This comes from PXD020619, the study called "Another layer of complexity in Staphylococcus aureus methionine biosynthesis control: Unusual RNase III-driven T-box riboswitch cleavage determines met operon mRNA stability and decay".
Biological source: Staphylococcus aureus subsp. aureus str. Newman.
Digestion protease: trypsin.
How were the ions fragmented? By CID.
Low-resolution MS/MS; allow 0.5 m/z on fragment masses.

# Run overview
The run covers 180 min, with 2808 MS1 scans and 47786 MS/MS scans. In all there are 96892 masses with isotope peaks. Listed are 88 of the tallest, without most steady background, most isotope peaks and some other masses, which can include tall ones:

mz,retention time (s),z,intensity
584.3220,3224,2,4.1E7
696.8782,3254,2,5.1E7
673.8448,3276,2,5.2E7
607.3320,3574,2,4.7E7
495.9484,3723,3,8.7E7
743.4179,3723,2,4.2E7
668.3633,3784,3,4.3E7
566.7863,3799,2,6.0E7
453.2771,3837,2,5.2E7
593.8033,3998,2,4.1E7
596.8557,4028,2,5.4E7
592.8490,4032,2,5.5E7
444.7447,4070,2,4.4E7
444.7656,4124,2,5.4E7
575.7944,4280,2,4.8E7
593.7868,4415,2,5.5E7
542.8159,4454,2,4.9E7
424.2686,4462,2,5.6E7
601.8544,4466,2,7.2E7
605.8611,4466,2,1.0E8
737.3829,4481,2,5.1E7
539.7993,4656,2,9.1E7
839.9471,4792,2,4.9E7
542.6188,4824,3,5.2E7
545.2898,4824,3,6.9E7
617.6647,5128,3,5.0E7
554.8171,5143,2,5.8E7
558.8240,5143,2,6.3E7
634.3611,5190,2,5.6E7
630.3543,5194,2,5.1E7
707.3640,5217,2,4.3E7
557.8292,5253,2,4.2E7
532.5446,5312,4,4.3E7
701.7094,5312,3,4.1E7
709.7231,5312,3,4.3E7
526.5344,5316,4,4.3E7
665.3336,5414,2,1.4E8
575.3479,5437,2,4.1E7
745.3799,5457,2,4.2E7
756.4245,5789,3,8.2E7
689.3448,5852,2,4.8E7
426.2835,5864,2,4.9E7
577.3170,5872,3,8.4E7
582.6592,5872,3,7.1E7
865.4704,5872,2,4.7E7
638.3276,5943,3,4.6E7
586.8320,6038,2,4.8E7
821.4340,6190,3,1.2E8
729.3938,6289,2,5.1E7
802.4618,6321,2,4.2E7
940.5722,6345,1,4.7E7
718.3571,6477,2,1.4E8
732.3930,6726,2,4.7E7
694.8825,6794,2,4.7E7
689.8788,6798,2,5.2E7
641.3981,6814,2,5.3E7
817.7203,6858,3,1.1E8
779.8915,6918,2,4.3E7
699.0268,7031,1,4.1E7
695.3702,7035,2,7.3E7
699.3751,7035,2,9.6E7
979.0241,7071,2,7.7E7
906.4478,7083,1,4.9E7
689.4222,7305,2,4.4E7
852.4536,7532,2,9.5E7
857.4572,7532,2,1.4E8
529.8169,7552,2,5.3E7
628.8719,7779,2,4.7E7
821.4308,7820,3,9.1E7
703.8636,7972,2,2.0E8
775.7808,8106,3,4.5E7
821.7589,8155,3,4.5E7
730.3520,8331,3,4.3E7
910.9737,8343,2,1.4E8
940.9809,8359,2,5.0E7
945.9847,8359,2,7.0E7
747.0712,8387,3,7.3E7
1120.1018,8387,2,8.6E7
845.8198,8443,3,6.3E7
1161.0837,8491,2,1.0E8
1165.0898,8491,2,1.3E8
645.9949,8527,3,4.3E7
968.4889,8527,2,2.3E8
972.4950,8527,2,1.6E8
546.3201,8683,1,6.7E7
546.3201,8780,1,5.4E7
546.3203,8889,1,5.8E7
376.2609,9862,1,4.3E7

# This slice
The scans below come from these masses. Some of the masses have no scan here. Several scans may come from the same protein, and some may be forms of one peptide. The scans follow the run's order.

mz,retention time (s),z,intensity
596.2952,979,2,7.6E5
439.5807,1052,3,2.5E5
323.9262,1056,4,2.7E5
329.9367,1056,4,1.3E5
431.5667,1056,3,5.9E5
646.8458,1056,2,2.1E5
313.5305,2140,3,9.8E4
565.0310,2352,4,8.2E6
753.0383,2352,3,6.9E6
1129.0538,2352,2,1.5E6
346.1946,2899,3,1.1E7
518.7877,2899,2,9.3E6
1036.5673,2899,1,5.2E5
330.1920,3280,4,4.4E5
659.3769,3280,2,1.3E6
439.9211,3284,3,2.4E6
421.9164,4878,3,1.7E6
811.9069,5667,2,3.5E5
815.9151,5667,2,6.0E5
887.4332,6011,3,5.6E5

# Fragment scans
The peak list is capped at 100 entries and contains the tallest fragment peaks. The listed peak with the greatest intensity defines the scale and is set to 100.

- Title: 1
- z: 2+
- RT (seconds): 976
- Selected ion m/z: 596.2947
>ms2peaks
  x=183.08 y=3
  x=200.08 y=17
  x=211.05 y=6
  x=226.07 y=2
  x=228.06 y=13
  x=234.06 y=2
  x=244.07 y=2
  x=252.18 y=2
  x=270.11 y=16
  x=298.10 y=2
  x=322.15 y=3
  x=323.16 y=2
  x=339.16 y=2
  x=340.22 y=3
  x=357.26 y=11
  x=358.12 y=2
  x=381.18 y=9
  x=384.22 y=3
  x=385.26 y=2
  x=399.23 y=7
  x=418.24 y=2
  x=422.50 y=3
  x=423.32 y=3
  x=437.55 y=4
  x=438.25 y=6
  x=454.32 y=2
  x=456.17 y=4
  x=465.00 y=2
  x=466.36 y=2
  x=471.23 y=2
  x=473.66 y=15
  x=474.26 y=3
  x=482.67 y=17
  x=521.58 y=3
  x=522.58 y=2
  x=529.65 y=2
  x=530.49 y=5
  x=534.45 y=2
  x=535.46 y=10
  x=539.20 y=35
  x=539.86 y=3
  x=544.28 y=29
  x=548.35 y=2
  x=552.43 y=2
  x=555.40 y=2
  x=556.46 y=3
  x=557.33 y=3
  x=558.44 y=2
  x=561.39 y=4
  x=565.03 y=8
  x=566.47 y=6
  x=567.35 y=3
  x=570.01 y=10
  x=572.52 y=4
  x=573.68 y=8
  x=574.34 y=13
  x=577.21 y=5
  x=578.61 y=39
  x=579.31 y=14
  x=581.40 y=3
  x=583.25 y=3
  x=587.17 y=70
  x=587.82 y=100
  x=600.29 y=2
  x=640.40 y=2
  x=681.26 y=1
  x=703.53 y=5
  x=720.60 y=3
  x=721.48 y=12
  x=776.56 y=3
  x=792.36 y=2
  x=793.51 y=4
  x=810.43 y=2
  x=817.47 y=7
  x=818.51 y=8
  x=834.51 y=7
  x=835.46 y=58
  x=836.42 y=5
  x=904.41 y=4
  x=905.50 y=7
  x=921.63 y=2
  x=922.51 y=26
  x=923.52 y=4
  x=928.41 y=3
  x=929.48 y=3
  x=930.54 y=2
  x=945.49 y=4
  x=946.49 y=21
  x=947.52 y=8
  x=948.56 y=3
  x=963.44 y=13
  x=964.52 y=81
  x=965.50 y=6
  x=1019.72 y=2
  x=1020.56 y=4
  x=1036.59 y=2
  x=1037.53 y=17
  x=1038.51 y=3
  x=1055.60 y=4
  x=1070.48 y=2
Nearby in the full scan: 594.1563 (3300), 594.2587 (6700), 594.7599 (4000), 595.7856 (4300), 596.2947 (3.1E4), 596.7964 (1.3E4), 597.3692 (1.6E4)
Annotated peaks: 270.11 is y2; 399.23 is y3; 535.46 is y4; 721.48 is y6; 835.46 is y7; 418.24 is y7^2+; 964.52 is y8; 482.67 is y8^2+; 539.20 is y9^2+; 228.06 is b2; 357.26 is b3; 471.23 is b4; 600.29 is b5; 793.51 is b7; 922.51 is b8; 1037.53 is b9; 381.18 is y3-18; 574.34 is y5-18; 817.47 is y7-18; 818.51 is y7-17; 946.49 is y8-18; 339.16 is b3-18; 340.22 is b3-17; 583.25 is b5-17; 904.41 is b8-18; 905.50 is b8-17; 1020.56 is b9-17; 200.08 is a2; 587.17 is parent-18^2+; 358.12 is b3 iso1; 836.42 is y7 iso1; 923.52 is b8 iso1; 965.50 is y8 iso1; 1038.51 is b9 iso1
Candidate: NLENEGK(+8.01)EDK(+8.01), probability 99%

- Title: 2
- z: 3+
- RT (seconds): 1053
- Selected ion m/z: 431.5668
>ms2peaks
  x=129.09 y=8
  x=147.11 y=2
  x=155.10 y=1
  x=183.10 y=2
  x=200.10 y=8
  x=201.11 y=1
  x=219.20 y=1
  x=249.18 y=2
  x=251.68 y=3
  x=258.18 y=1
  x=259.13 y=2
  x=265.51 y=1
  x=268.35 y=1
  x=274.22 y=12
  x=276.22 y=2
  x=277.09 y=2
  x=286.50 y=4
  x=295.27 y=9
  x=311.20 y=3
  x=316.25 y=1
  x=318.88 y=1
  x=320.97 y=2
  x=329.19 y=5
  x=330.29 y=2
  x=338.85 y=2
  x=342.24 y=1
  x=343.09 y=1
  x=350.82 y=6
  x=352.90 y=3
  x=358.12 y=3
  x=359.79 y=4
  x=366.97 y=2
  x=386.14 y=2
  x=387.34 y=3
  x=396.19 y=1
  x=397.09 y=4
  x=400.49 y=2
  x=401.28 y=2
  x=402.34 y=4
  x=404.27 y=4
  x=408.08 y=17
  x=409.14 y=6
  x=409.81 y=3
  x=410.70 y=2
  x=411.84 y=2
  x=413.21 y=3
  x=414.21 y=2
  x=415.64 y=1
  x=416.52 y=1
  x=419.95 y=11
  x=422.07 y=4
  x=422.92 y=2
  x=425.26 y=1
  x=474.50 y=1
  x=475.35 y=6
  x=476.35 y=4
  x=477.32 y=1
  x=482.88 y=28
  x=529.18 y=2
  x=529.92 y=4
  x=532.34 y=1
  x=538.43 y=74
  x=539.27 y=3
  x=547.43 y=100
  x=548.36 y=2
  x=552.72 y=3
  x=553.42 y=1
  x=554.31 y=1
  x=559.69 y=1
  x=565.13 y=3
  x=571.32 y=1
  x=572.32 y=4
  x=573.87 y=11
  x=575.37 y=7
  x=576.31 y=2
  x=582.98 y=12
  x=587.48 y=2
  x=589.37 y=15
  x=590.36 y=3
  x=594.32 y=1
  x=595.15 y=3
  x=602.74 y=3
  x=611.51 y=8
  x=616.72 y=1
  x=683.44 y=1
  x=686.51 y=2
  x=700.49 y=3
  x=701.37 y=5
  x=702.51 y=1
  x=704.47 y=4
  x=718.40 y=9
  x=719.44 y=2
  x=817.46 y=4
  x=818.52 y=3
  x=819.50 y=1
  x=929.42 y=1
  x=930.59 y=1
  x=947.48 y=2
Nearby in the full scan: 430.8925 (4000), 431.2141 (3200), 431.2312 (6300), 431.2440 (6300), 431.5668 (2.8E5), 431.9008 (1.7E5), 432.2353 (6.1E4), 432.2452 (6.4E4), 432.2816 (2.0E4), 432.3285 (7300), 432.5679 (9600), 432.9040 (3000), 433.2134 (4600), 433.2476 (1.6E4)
Annotated peaks: 147.11 is y1; 276.22 is y2; 404.27 is y3; 475.35 is y4; 589.37 is y5; 295.27 is y5^2+; 718.40 is y6; 359.79 is y6^2+; 817.46 is y7; 482.88 is y8^2+; 547.43 is y9^2+; 611.51 is y10^2+; 408.08 is y10^3+; 200.10 is b2; 329.19 is b3; 575.37 is b5; 704.47 is b6; 352.90 is b6^2+; 573.87 is b10^2+; 129.09 is y1-18; 572.32 is y5-17; 701.37 is y6-17; 538.43 is y9-18^2+; 311.20 is b3-18; 576.31 is b5 iso1; 590.36 is y5 iso1; 702.51 is y6-17 iso1; 719.44 is y6 iso1
Candidate: AKEFVENAKEK, probability 99%

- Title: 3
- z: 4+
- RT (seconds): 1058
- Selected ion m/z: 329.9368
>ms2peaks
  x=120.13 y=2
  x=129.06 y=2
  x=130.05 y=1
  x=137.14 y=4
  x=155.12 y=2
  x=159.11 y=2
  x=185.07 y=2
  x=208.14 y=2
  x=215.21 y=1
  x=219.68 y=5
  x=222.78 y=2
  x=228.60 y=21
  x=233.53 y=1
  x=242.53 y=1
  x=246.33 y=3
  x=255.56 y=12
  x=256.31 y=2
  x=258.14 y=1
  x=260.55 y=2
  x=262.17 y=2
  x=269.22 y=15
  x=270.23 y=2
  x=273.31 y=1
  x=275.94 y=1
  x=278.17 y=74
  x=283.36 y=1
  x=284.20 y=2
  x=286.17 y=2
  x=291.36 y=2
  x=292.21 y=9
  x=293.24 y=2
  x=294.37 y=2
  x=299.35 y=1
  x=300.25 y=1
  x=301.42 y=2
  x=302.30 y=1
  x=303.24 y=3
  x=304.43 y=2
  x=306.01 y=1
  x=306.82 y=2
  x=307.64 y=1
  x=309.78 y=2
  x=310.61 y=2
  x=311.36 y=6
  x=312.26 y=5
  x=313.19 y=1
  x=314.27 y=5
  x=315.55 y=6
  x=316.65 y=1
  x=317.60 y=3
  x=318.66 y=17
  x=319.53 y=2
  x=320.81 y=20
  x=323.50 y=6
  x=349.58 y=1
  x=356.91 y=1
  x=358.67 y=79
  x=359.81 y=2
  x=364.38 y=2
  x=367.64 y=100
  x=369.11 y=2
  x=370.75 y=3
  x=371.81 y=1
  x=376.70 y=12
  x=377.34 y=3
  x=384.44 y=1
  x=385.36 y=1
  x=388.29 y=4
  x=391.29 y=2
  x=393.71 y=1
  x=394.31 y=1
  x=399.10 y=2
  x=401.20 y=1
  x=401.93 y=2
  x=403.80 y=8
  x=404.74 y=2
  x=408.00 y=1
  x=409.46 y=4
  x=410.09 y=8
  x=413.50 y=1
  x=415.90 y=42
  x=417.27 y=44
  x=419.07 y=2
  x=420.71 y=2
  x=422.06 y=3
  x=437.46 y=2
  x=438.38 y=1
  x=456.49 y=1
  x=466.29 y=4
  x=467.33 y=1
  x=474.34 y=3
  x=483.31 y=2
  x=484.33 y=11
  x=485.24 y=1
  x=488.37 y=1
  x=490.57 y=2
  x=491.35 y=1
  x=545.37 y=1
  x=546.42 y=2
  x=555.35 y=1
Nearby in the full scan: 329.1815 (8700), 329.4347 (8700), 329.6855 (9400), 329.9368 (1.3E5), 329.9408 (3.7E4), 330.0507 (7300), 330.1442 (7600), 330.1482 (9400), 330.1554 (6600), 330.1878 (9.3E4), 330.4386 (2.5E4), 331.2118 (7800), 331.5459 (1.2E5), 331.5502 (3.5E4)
Annotated peaks: 155.12 is y1; 303.24 is y5^2+; 367.64 is y6^2+; 417.27 is y7^2+; 415.90 is y10^3+; 484.33 is b4; 292.21 is b5^2+; 466.29 is b4-18; 467.33 is b4-18 iso1; 485.24 is b4 iso1
Candidate: AK(+8.01)EFVENAK(+8.01)EK(+8.01), probability 99%

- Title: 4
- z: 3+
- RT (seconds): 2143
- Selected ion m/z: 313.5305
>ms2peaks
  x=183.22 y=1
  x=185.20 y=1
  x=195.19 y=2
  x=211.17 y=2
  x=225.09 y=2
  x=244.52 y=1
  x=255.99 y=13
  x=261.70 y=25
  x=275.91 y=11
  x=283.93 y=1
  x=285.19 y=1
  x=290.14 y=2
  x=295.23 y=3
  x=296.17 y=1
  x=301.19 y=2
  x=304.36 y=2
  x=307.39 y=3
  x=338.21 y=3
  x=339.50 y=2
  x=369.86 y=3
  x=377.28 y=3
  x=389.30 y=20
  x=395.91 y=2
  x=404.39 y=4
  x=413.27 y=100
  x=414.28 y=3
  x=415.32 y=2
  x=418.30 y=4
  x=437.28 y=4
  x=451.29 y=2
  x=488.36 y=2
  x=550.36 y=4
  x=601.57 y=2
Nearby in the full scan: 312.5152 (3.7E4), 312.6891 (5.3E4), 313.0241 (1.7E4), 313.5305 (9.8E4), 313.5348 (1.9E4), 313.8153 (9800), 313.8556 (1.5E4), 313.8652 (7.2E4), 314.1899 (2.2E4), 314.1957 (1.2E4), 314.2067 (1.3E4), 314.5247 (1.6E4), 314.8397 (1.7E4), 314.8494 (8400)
Annotated peaks: 389.30 is y3; 488.36 is y4; 601.57 is y5; 369.86 is y6^2+; 413.27 is y7^2+; 338.21 is b3; 451.29 is b4; 550.36 is b5; 275.91 is b5^2+ or y7^3+
Candidate: ISHLVLTR, probability 50%; or ISHIVLTR, probability 50%
Mass alone cannot separate the I and L versions.

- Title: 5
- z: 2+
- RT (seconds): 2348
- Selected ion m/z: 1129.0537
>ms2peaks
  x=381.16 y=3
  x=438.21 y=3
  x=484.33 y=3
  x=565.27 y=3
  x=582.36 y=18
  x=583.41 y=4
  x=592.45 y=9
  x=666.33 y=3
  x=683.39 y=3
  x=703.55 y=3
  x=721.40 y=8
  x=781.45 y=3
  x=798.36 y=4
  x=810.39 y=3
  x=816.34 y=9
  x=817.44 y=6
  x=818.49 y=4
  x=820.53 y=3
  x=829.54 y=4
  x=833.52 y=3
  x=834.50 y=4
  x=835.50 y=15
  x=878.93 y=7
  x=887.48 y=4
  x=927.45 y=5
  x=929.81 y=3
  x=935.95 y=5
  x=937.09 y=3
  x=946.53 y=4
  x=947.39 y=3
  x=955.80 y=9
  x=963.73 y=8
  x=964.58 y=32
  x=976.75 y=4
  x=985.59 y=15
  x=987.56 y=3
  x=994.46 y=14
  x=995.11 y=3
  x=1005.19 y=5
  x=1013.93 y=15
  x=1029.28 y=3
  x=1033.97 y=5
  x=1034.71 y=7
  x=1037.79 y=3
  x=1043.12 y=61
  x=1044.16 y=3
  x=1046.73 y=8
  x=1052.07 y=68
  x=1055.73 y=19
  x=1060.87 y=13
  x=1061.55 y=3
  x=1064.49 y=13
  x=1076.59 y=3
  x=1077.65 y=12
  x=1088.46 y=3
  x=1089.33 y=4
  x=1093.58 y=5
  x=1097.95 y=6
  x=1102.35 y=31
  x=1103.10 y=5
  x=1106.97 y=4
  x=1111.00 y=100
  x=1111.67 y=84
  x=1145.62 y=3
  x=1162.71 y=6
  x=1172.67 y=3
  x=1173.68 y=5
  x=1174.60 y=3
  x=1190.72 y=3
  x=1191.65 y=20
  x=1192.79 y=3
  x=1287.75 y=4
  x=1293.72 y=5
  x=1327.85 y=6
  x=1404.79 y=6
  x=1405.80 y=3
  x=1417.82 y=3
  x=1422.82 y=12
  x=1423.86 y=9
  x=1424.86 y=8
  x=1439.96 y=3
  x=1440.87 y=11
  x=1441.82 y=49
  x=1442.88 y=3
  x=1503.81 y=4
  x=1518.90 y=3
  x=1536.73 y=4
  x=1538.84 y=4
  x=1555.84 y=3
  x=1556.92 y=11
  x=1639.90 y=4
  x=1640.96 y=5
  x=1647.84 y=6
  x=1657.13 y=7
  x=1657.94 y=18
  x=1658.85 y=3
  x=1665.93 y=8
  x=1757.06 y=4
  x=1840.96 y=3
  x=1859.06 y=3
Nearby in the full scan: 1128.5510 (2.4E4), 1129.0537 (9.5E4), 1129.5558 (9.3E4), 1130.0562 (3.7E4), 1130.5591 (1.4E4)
Relative to scan 1, the neutral mass is about 1065.52 Da heavier. Shared peaks include scan 1's y6, y7 and y8. Shifted by that mass: that scan's b2 to 1293.72 (b12 here), b3 to 1422.82 (b13 here), b4 to 1536.73 (b14 here), b5 to 1665.93 (b15 here), b7 to 1859.06 (b17 here).
Annotated peaks: 592.45 is y5; 721.40 is y6; 835.50 is y7; 964.58 is y8; 1077.65 is y9; 1191.65 is y10; 1327.85 is y11; 1441.82 is y12; 1556.92 is y13; 1657.94 is y14; 829.54 is y14^2+; 1757.06 is y15; 1013.93 is y18^2+; 1064.49 is y19^2+; 816.34 is b8; 1293.72 is b12; 1422.82 is b13; 1536.73 is b14; 1665.93 is b15; 1859.06 is b17; 1052.07 is b19^2+; 946.53 is y8-18; 1173.68 is y10-18; 1538.84 is y13-18; 1639.90 is y14-18; 1640.96 is y14-17; 955.80 is y17-18^2+; 1055.73 is y19-18^2+; 484.33 is b5-17; 582.36 is b6-18; 683.39 is b7-18; 1162.71 is b11-18; 1404.79 is b13-18; 1518.90 is b14-18; 1647.84 is b15-18; 1840.96 is b17-18; 985.59 is b18-18^2+; 1043.12 is b19-18^2+; 947.39 is y8-18 iso1; 1192.79 is y10 iso1; 1442.88 is y12 iso1; 1658.85 is y14 iso1
Candidate: ETVGNVTDNK(+8.01)NLENEGK(+8.01)EDK(+8.01), probability 99%

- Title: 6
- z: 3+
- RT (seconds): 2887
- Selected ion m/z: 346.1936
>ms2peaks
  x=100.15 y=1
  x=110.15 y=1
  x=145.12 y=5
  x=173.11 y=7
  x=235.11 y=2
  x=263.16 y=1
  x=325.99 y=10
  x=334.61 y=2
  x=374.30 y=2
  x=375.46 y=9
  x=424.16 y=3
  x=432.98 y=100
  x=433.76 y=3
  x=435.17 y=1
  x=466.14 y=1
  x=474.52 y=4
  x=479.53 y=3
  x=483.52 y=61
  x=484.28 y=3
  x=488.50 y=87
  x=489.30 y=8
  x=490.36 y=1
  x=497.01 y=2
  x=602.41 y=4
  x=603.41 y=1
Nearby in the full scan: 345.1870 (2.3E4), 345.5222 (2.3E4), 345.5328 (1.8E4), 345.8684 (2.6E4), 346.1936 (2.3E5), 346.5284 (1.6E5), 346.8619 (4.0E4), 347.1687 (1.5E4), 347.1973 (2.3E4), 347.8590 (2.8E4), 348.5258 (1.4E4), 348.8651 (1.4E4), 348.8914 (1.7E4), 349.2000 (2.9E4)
Annotated peaks: 374.30 is y3; 602.41 is y5; 375.46 is y6^2+; 432.98 is y7^2+; 483.52 is y8^2+; 173.11 is b2; 435.17 is b4; 145.12 is a2; 603.41 is y5 iso1
Candidate: ATDFIDKVK, probability 99%

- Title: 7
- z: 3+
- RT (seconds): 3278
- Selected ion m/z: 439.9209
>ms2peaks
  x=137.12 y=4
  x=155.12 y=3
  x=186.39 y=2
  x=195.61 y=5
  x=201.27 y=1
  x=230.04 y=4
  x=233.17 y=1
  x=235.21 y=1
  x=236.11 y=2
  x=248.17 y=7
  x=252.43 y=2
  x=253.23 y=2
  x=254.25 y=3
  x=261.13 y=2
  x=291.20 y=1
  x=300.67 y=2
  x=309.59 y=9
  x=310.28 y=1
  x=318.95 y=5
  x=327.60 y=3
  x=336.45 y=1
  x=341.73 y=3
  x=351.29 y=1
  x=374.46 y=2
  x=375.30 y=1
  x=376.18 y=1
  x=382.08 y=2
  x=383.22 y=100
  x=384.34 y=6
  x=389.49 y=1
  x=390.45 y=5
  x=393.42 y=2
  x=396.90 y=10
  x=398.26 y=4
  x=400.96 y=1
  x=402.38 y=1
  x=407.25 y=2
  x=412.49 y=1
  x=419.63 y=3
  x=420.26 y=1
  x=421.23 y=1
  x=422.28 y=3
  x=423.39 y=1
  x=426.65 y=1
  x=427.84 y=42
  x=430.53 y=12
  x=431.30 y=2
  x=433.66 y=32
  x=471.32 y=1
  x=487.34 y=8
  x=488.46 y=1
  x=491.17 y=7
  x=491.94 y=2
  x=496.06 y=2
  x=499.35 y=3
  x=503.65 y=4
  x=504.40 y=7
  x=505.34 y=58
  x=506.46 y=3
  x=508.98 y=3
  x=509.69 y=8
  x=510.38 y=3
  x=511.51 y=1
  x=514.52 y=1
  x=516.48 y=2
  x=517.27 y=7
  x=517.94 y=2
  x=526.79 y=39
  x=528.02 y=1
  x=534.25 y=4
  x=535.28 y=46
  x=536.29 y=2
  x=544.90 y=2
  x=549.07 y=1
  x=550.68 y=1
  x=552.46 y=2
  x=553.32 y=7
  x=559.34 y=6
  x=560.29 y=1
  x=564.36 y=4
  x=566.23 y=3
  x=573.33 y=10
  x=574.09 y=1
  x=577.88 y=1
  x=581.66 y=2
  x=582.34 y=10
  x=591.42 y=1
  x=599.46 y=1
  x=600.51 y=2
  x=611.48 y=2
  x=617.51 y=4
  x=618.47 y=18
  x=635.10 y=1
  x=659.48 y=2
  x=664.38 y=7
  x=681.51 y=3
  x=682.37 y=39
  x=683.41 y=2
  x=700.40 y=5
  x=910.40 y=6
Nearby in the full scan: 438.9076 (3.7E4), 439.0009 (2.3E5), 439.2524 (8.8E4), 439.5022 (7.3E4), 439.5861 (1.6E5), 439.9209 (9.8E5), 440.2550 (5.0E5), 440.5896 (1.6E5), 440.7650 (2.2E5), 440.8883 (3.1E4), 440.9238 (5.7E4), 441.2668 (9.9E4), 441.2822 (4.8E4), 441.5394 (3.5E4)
Annotated peaks: 155.12 is y1; 254.25 is y2; 390.45 is y3; 505.34 is y4; 618.47 is y5; 309.59 is y5^2+; 383.22 is y6^2+; 526.79 is y9^2+; 396.90 is y10^3+; 553.32 is b5; 700.40 is b6; 582.34 is b10^2+; 137.12 is y1-18; 487.34 is y4-18; 248.17 is b2-18; 535.28 is b5-18; 682.37 is b6-18; 573.33 is b10-18^2+; 488.46 is y4-18 iso1; 506.46 is y4 iso1; 683.41 is b6-18 iso1
Candidate: EK(+8.01)ATDFIDK(+8.01)VK(+8.01), probability 99%

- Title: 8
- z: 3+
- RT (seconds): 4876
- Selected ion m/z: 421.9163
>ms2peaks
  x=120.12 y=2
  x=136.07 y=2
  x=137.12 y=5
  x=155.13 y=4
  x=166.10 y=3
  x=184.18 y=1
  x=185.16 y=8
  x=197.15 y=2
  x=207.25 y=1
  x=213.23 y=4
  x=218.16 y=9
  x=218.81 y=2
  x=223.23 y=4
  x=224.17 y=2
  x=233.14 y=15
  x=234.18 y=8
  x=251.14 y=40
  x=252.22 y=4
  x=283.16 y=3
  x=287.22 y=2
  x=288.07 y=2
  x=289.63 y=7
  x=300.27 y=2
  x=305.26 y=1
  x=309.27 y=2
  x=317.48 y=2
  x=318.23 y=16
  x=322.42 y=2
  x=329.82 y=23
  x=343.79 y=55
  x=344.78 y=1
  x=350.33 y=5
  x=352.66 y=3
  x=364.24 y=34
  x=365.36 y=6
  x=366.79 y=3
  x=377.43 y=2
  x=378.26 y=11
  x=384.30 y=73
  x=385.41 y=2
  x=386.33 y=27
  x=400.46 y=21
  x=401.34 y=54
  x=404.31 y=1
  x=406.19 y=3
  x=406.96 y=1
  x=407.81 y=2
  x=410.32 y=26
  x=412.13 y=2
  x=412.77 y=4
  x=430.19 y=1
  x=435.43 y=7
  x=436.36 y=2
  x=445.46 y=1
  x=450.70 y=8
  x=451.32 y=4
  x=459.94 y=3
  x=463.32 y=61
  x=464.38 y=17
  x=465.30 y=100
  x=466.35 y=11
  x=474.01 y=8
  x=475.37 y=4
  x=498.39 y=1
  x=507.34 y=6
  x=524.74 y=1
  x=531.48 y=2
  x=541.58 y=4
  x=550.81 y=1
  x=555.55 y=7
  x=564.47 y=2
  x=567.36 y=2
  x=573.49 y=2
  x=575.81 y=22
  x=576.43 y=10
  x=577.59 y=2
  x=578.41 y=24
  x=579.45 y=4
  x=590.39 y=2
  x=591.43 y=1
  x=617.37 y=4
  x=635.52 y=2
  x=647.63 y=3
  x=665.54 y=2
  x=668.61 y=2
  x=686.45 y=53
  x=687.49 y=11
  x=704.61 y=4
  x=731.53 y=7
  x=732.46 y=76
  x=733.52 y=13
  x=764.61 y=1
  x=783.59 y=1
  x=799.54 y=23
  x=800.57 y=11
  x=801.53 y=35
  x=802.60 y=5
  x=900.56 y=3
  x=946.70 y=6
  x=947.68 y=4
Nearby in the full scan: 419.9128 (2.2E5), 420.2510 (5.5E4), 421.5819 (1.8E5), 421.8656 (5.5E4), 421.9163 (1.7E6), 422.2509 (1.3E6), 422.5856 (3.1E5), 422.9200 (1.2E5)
Annotated peaks: 155.13 is y1; 318.23 is y2; 465.30 is y3; 578.41 is y4; 289.63 is y4^2+; 386.33 is b3; 251.14 is b4^2+; 686.45 is b5; 343.79 is b5^2+; 799.54 is b6; 400.46 is b6^2+; 946.70 is b7; 137.12 is y1-18; 233.14 is y3^2+ or b2-17; 136.07 is imm(Y); 466.35 is y3 iso1; 579.45 is y4 iso1; 687.49 is b5 iso1; 800.57 is b6 iso1; 947.68 is b7 iso1
Candidate: K(+8.01)LK(+8.01)NWLM(+15.99)YK(+8.01), probability 55%; or K(+8.01)LK(+8.01)NWM(+15.99)LYK(+8.01), probability 20%; or something else, probability 25%
These differ by one swap of neighbours.

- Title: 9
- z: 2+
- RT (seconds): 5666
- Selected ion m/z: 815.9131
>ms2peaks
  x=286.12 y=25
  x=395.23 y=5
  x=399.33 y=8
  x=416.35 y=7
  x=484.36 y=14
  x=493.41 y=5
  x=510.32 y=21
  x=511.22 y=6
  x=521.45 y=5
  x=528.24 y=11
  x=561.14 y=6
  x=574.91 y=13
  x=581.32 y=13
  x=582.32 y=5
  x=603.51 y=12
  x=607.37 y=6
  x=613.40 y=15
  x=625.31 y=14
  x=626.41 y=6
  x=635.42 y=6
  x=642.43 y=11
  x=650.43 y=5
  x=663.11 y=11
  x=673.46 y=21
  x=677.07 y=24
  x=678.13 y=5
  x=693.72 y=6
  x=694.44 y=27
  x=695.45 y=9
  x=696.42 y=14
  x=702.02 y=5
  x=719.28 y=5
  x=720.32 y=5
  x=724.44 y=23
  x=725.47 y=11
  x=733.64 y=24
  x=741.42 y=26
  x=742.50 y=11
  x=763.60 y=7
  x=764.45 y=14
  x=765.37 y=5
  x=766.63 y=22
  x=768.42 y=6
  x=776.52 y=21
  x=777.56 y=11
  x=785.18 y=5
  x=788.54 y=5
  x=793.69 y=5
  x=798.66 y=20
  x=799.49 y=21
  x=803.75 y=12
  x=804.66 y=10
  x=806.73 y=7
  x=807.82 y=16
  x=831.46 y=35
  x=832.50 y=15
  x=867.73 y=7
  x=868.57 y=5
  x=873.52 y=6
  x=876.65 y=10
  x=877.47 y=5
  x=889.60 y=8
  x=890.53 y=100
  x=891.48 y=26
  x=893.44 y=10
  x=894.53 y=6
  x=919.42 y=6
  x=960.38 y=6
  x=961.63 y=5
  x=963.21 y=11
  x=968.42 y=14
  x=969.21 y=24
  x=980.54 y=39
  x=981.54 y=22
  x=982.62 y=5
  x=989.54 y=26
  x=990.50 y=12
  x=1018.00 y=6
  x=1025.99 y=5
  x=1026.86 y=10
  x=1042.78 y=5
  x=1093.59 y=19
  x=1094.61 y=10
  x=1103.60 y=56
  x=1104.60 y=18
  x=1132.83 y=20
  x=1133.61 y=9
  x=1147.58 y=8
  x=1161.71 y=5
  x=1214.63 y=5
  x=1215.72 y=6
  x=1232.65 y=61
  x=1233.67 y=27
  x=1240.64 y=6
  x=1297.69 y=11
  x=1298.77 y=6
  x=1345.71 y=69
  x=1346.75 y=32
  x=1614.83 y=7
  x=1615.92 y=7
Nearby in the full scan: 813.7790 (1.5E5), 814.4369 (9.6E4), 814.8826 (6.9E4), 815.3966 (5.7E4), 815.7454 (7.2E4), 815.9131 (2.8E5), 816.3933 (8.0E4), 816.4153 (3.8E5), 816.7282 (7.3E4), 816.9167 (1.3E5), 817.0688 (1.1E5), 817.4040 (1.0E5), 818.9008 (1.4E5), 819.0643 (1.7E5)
Annotated peaks: 484.36 is y4; 613.40 is y5; 776.52 is y6; 890.53 is y7; 989.54 is y8; 1103.60 is y9; 1232.65 is y10; 1345.71 is y11; 673.46 is y11^2+; 766.63 is y12^2+; 286.12 is b2; 399.33 is b3; 528.24 is b4; 642.43 is b5; 741.42 is b6; 1147.58 is b9; 873.52 is y7-17; 1214.63 is y10-18; 510.32 is b4-18; 625.31 is b5-17; 724.44 is b6-17; 511.22 is b4-18 iso1; 626.41 is b5-17 iso1; 725.47 is b6-17 iso1; 742.50 is b6 iso1; 777.56 is y6 iso1; 891.48 is y7 iso1; 990.50 is y8 iso1; 1104.60 is y9 iso1; 1233.67 is y10 iso1; 1346.75 is y11 iso1
Candidate: VWIENVNYEDTIK(+8.01), probability 99%

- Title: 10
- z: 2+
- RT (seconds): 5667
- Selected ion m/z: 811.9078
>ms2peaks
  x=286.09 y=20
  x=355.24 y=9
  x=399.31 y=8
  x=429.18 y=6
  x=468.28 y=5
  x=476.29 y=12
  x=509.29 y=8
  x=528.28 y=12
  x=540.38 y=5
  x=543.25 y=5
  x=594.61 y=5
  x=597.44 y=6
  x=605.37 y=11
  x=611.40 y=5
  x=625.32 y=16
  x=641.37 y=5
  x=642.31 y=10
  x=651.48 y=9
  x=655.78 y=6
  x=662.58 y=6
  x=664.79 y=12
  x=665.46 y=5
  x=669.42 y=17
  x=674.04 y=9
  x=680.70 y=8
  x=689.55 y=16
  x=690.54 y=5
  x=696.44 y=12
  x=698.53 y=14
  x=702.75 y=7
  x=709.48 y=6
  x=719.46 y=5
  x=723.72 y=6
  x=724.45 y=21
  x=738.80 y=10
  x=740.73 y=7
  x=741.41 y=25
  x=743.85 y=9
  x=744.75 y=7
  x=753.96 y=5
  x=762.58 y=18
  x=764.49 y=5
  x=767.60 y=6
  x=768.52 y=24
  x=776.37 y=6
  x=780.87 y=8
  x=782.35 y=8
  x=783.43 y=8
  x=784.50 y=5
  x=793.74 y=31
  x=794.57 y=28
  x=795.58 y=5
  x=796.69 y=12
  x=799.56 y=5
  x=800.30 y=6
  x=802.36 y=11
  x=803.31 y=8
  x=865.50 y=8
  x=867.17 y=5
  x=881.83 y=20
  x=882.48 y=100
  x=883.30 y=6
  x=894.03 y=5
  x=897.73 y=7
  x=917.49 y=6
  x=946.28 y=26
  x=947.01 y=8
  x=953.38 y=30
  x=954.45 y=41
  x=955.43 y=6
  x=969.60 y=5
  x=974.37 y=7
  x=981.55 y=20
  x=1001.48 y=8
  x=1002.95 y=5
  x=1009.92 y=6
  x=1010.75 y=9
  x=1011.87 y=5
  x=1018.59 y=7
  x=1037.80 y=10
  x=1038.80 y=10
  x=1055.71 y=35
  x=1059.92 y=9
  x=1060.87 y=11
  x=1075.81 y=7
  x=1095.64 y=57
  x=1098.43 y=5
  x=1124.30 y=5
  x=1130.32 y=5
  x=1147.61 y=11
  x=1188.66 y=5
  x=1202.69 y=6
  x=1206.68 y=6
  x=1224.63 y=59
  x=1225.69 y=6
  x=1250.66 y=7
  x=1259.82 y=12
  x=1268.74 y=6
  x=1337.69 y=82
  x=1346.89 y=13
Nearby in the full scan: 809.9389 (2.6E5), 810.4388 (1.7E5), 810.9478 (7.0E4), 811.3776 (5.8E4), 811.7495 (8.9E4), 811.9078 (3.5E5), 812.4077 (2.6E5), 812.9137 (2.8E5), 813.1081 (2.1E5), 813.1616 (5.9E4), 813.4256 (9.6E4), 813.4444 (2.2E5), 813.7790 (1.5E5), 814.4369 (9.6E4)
Against scan 9, the neutral mass is about 8.01 Da lighter. Shared peaks include that scan's b2, b3, b4, b5, b6 and b9. Shifted by that mass: scan 9's y4 to 476.29, y5 to 605.37, y6 to 768.52, y7 to 882.48, y8 to 981.55.
Annotated peaks: 476.29 is y4; 605.37 is y5; 768.52 is y6; 882.48 is y7; 981.55 is y8; 1095.64 is y9; 1224.63 is y10; 1337.69 is y11; 669.42 is y11^2+; 762.58 is y12^2+; 286.09 is b2; 399.31 is b3; 528.28 is b4; 642.31 is b5; 741.41 is b6; 1018.59 is b8; 1147.61 is b9; 865.50 is y7-17; 1206.68 is y10-18; 625.32 is b5-17; 724.45 is b6-17; 1001.48 is b8-17; 883.30 is y7 iso1; 1225.69 is y10 iso1
Candidate: VWIENVNYEDTIK, probability 99%

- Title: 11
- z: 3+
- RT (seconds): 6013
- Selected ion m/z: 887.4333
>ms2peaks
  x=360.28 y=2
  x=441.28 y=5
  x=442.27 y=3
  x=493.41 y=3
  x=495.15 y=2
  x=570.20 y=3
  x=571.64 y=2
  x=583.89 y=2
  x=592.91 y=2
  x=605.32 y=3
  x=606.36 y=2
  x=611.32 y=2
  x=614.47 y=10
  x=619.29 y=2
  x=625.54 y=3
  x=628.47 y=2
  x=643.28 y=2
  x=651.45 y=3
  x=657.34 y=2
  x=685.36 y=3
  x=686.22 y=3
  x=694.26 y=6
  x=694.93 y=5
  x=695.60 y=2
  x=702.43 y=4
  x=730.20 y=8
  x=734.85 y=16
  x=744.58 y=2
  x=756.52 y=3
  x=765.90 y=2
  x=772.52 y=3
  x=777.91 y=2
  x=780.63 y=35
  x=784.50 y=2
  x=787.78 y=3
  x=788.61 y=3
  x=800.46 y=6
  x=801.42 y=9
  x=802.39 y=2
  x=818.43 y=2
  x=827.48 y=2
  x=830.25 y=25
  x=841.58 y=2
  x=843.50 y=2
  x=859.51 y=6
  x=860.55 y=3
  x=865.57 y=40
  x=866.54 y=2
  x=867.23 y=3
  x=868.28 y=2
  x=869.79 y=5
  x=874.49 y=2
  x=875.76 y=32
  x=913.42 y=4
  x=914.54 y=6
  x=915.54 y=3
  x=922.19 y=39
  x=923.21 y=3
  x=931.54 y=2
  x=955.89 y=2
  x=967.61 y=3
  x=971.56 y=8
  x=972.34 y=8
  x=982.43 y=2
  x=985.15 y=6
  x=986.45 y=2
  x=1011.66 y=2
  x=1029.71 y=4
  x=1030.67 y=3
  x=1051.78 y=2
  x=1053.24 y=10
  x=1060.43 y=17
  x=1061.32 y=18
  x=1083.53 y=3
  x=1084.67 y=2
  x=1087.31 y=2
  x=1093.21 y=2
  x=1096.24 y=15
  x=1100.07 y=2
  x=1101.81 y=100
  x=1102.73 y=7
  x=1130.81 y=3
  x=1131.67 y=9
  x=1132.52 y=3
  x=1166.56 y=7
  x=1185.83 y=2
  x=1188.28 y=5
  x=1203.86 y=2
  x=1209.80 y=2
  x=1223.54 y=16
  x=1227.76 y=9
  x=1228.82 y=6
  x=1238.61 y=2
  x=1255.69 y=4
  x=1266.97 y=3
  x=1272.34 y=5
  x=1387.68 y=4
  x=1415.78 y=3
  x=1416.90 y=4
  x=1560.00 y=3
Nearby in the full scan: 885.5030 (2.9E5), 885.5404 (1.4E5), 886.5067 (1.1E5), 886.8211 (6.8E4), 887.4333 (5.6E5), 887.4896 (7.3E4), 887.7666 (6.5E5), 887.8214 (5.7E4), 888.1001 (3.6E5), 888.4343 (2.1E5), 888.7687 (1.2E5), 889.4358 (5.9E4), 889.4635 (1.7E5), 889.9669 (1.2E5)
Annotated peaks: 651.45 is y5; 859.51 is y7; 1029.71 is y9; 1130.81 is y10; 1227.76 is y11; 614.47 is y11^2+; 1387.68 is y12; 730.20 is y13^2+; 1560.00 is y14; 780.63 is y14^2+; 830.25 is y15^2+; 865.57 is y16^2+; 922.19 is y17^2+; 971.56 is y18^2+; 1053.24 is y19^2+; 1101.81 is y20^2+; 734.85 is y20^3+; 1223.54 is y22^2+; 818.43 is b7; 841.58 is y7-18; 1011.66 is y9-18; 441.28 is b4-18; 800.46 is b7-18; 801.42 is b7-17; 914.54 is b8-17; 1415.78 is b13-18; 802.39 is b7-17 iso1; 860.55 is y7 iso1; 915.54 is b8-17 iso1; 1030.67 is y9 iso1; 1228.82 is y11 iso1
Candidate: QSNEPYVLAVTAC(+57.02)PTGIAHTYMAR(+10.01), probability 99%

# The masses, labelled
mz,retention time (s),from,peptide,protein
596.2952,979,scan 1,NLENEGK(+8.01)EDK(+8.01),SAV0840
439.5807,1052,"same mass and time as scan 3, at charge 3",AK(+8.01)EFVENAK(+8.01)EK(+8.01),SAV0840
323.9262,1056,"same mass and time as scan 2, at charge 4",AKEFVENAKEK,SAV0840
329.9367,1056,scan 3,AK(+8.01)EFVENAK(+8.01)EK(+8.01),SAV0840
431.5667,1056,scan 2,AKEFVENAKEK,SAV0840
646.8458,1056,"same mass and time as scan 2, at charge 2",AKEFVENAKEK,SAV0840
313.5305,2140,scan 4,ISHLVLTR (I or L uncertain),NERD domain-containing protein (A0A0H3K8W5)
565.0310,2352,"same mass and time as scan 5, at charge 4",ETVGNVTDNK(+8.01)NLENEGK(+8.01)EDK(+8.01),SAV0840
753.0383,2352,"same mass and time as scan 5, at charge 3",ETVGNVTDNK(+8.01)NLENEGK(+8.01)EDK(+8.01),SAV0840
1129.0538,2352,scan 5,ETVGNVTDNK(+8.01)NLENEGK(+8.01)EDK(+8.01),SAV0840
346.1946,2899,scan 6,ATDFIDKVK,SAV0840
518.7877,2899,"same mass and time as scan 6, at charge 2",ATDFIDKVK,SAV0840
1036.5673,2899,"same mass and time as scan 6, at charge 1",ATDFIDKVK,SAV0840
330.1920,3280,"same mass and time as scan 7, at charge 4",EK(+8.01)ATDFIDK(+8.01)VK(+8.01),SAV0840
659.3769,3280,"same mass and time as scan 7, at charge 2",EK(+8.01)ATDFIDK(+8.01)VK(+8.01),SAV0840
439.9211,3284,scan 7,EK(+8.01)ATDFIDK(+8.01)VK(+8.01),SAV0840
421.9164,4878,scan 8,K(+8.01)LK(+8.01)NWLM(+15.99)YK(+8.01) (uncertain),-
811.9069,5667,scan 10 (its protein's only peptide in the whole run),VWIENVNYEDTIK,Aldo/keto reductase family protein (A0A0H3KEC0) (rests on one peptide)
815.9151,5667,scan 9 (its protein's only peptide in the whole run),VWIENVNYEDTIK(+8.01),Aldo/keto reductase family protein (A0A0H3KEC0) (rests on one peptide)
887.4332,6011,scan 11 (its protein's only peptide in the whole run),QSNEPYVLAVTAC(+57.02)PTGIAHTYMAR(+10.01),fruA (rests on one peptide)

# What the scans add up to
- Scans 1, 2, 3, 5, 6 and 7: 5 peptides of UPF0337 protein SAV0840 (SAV0840, Q99VG5). These scans cover residues 16-35 and 40-59 of its 64 residues.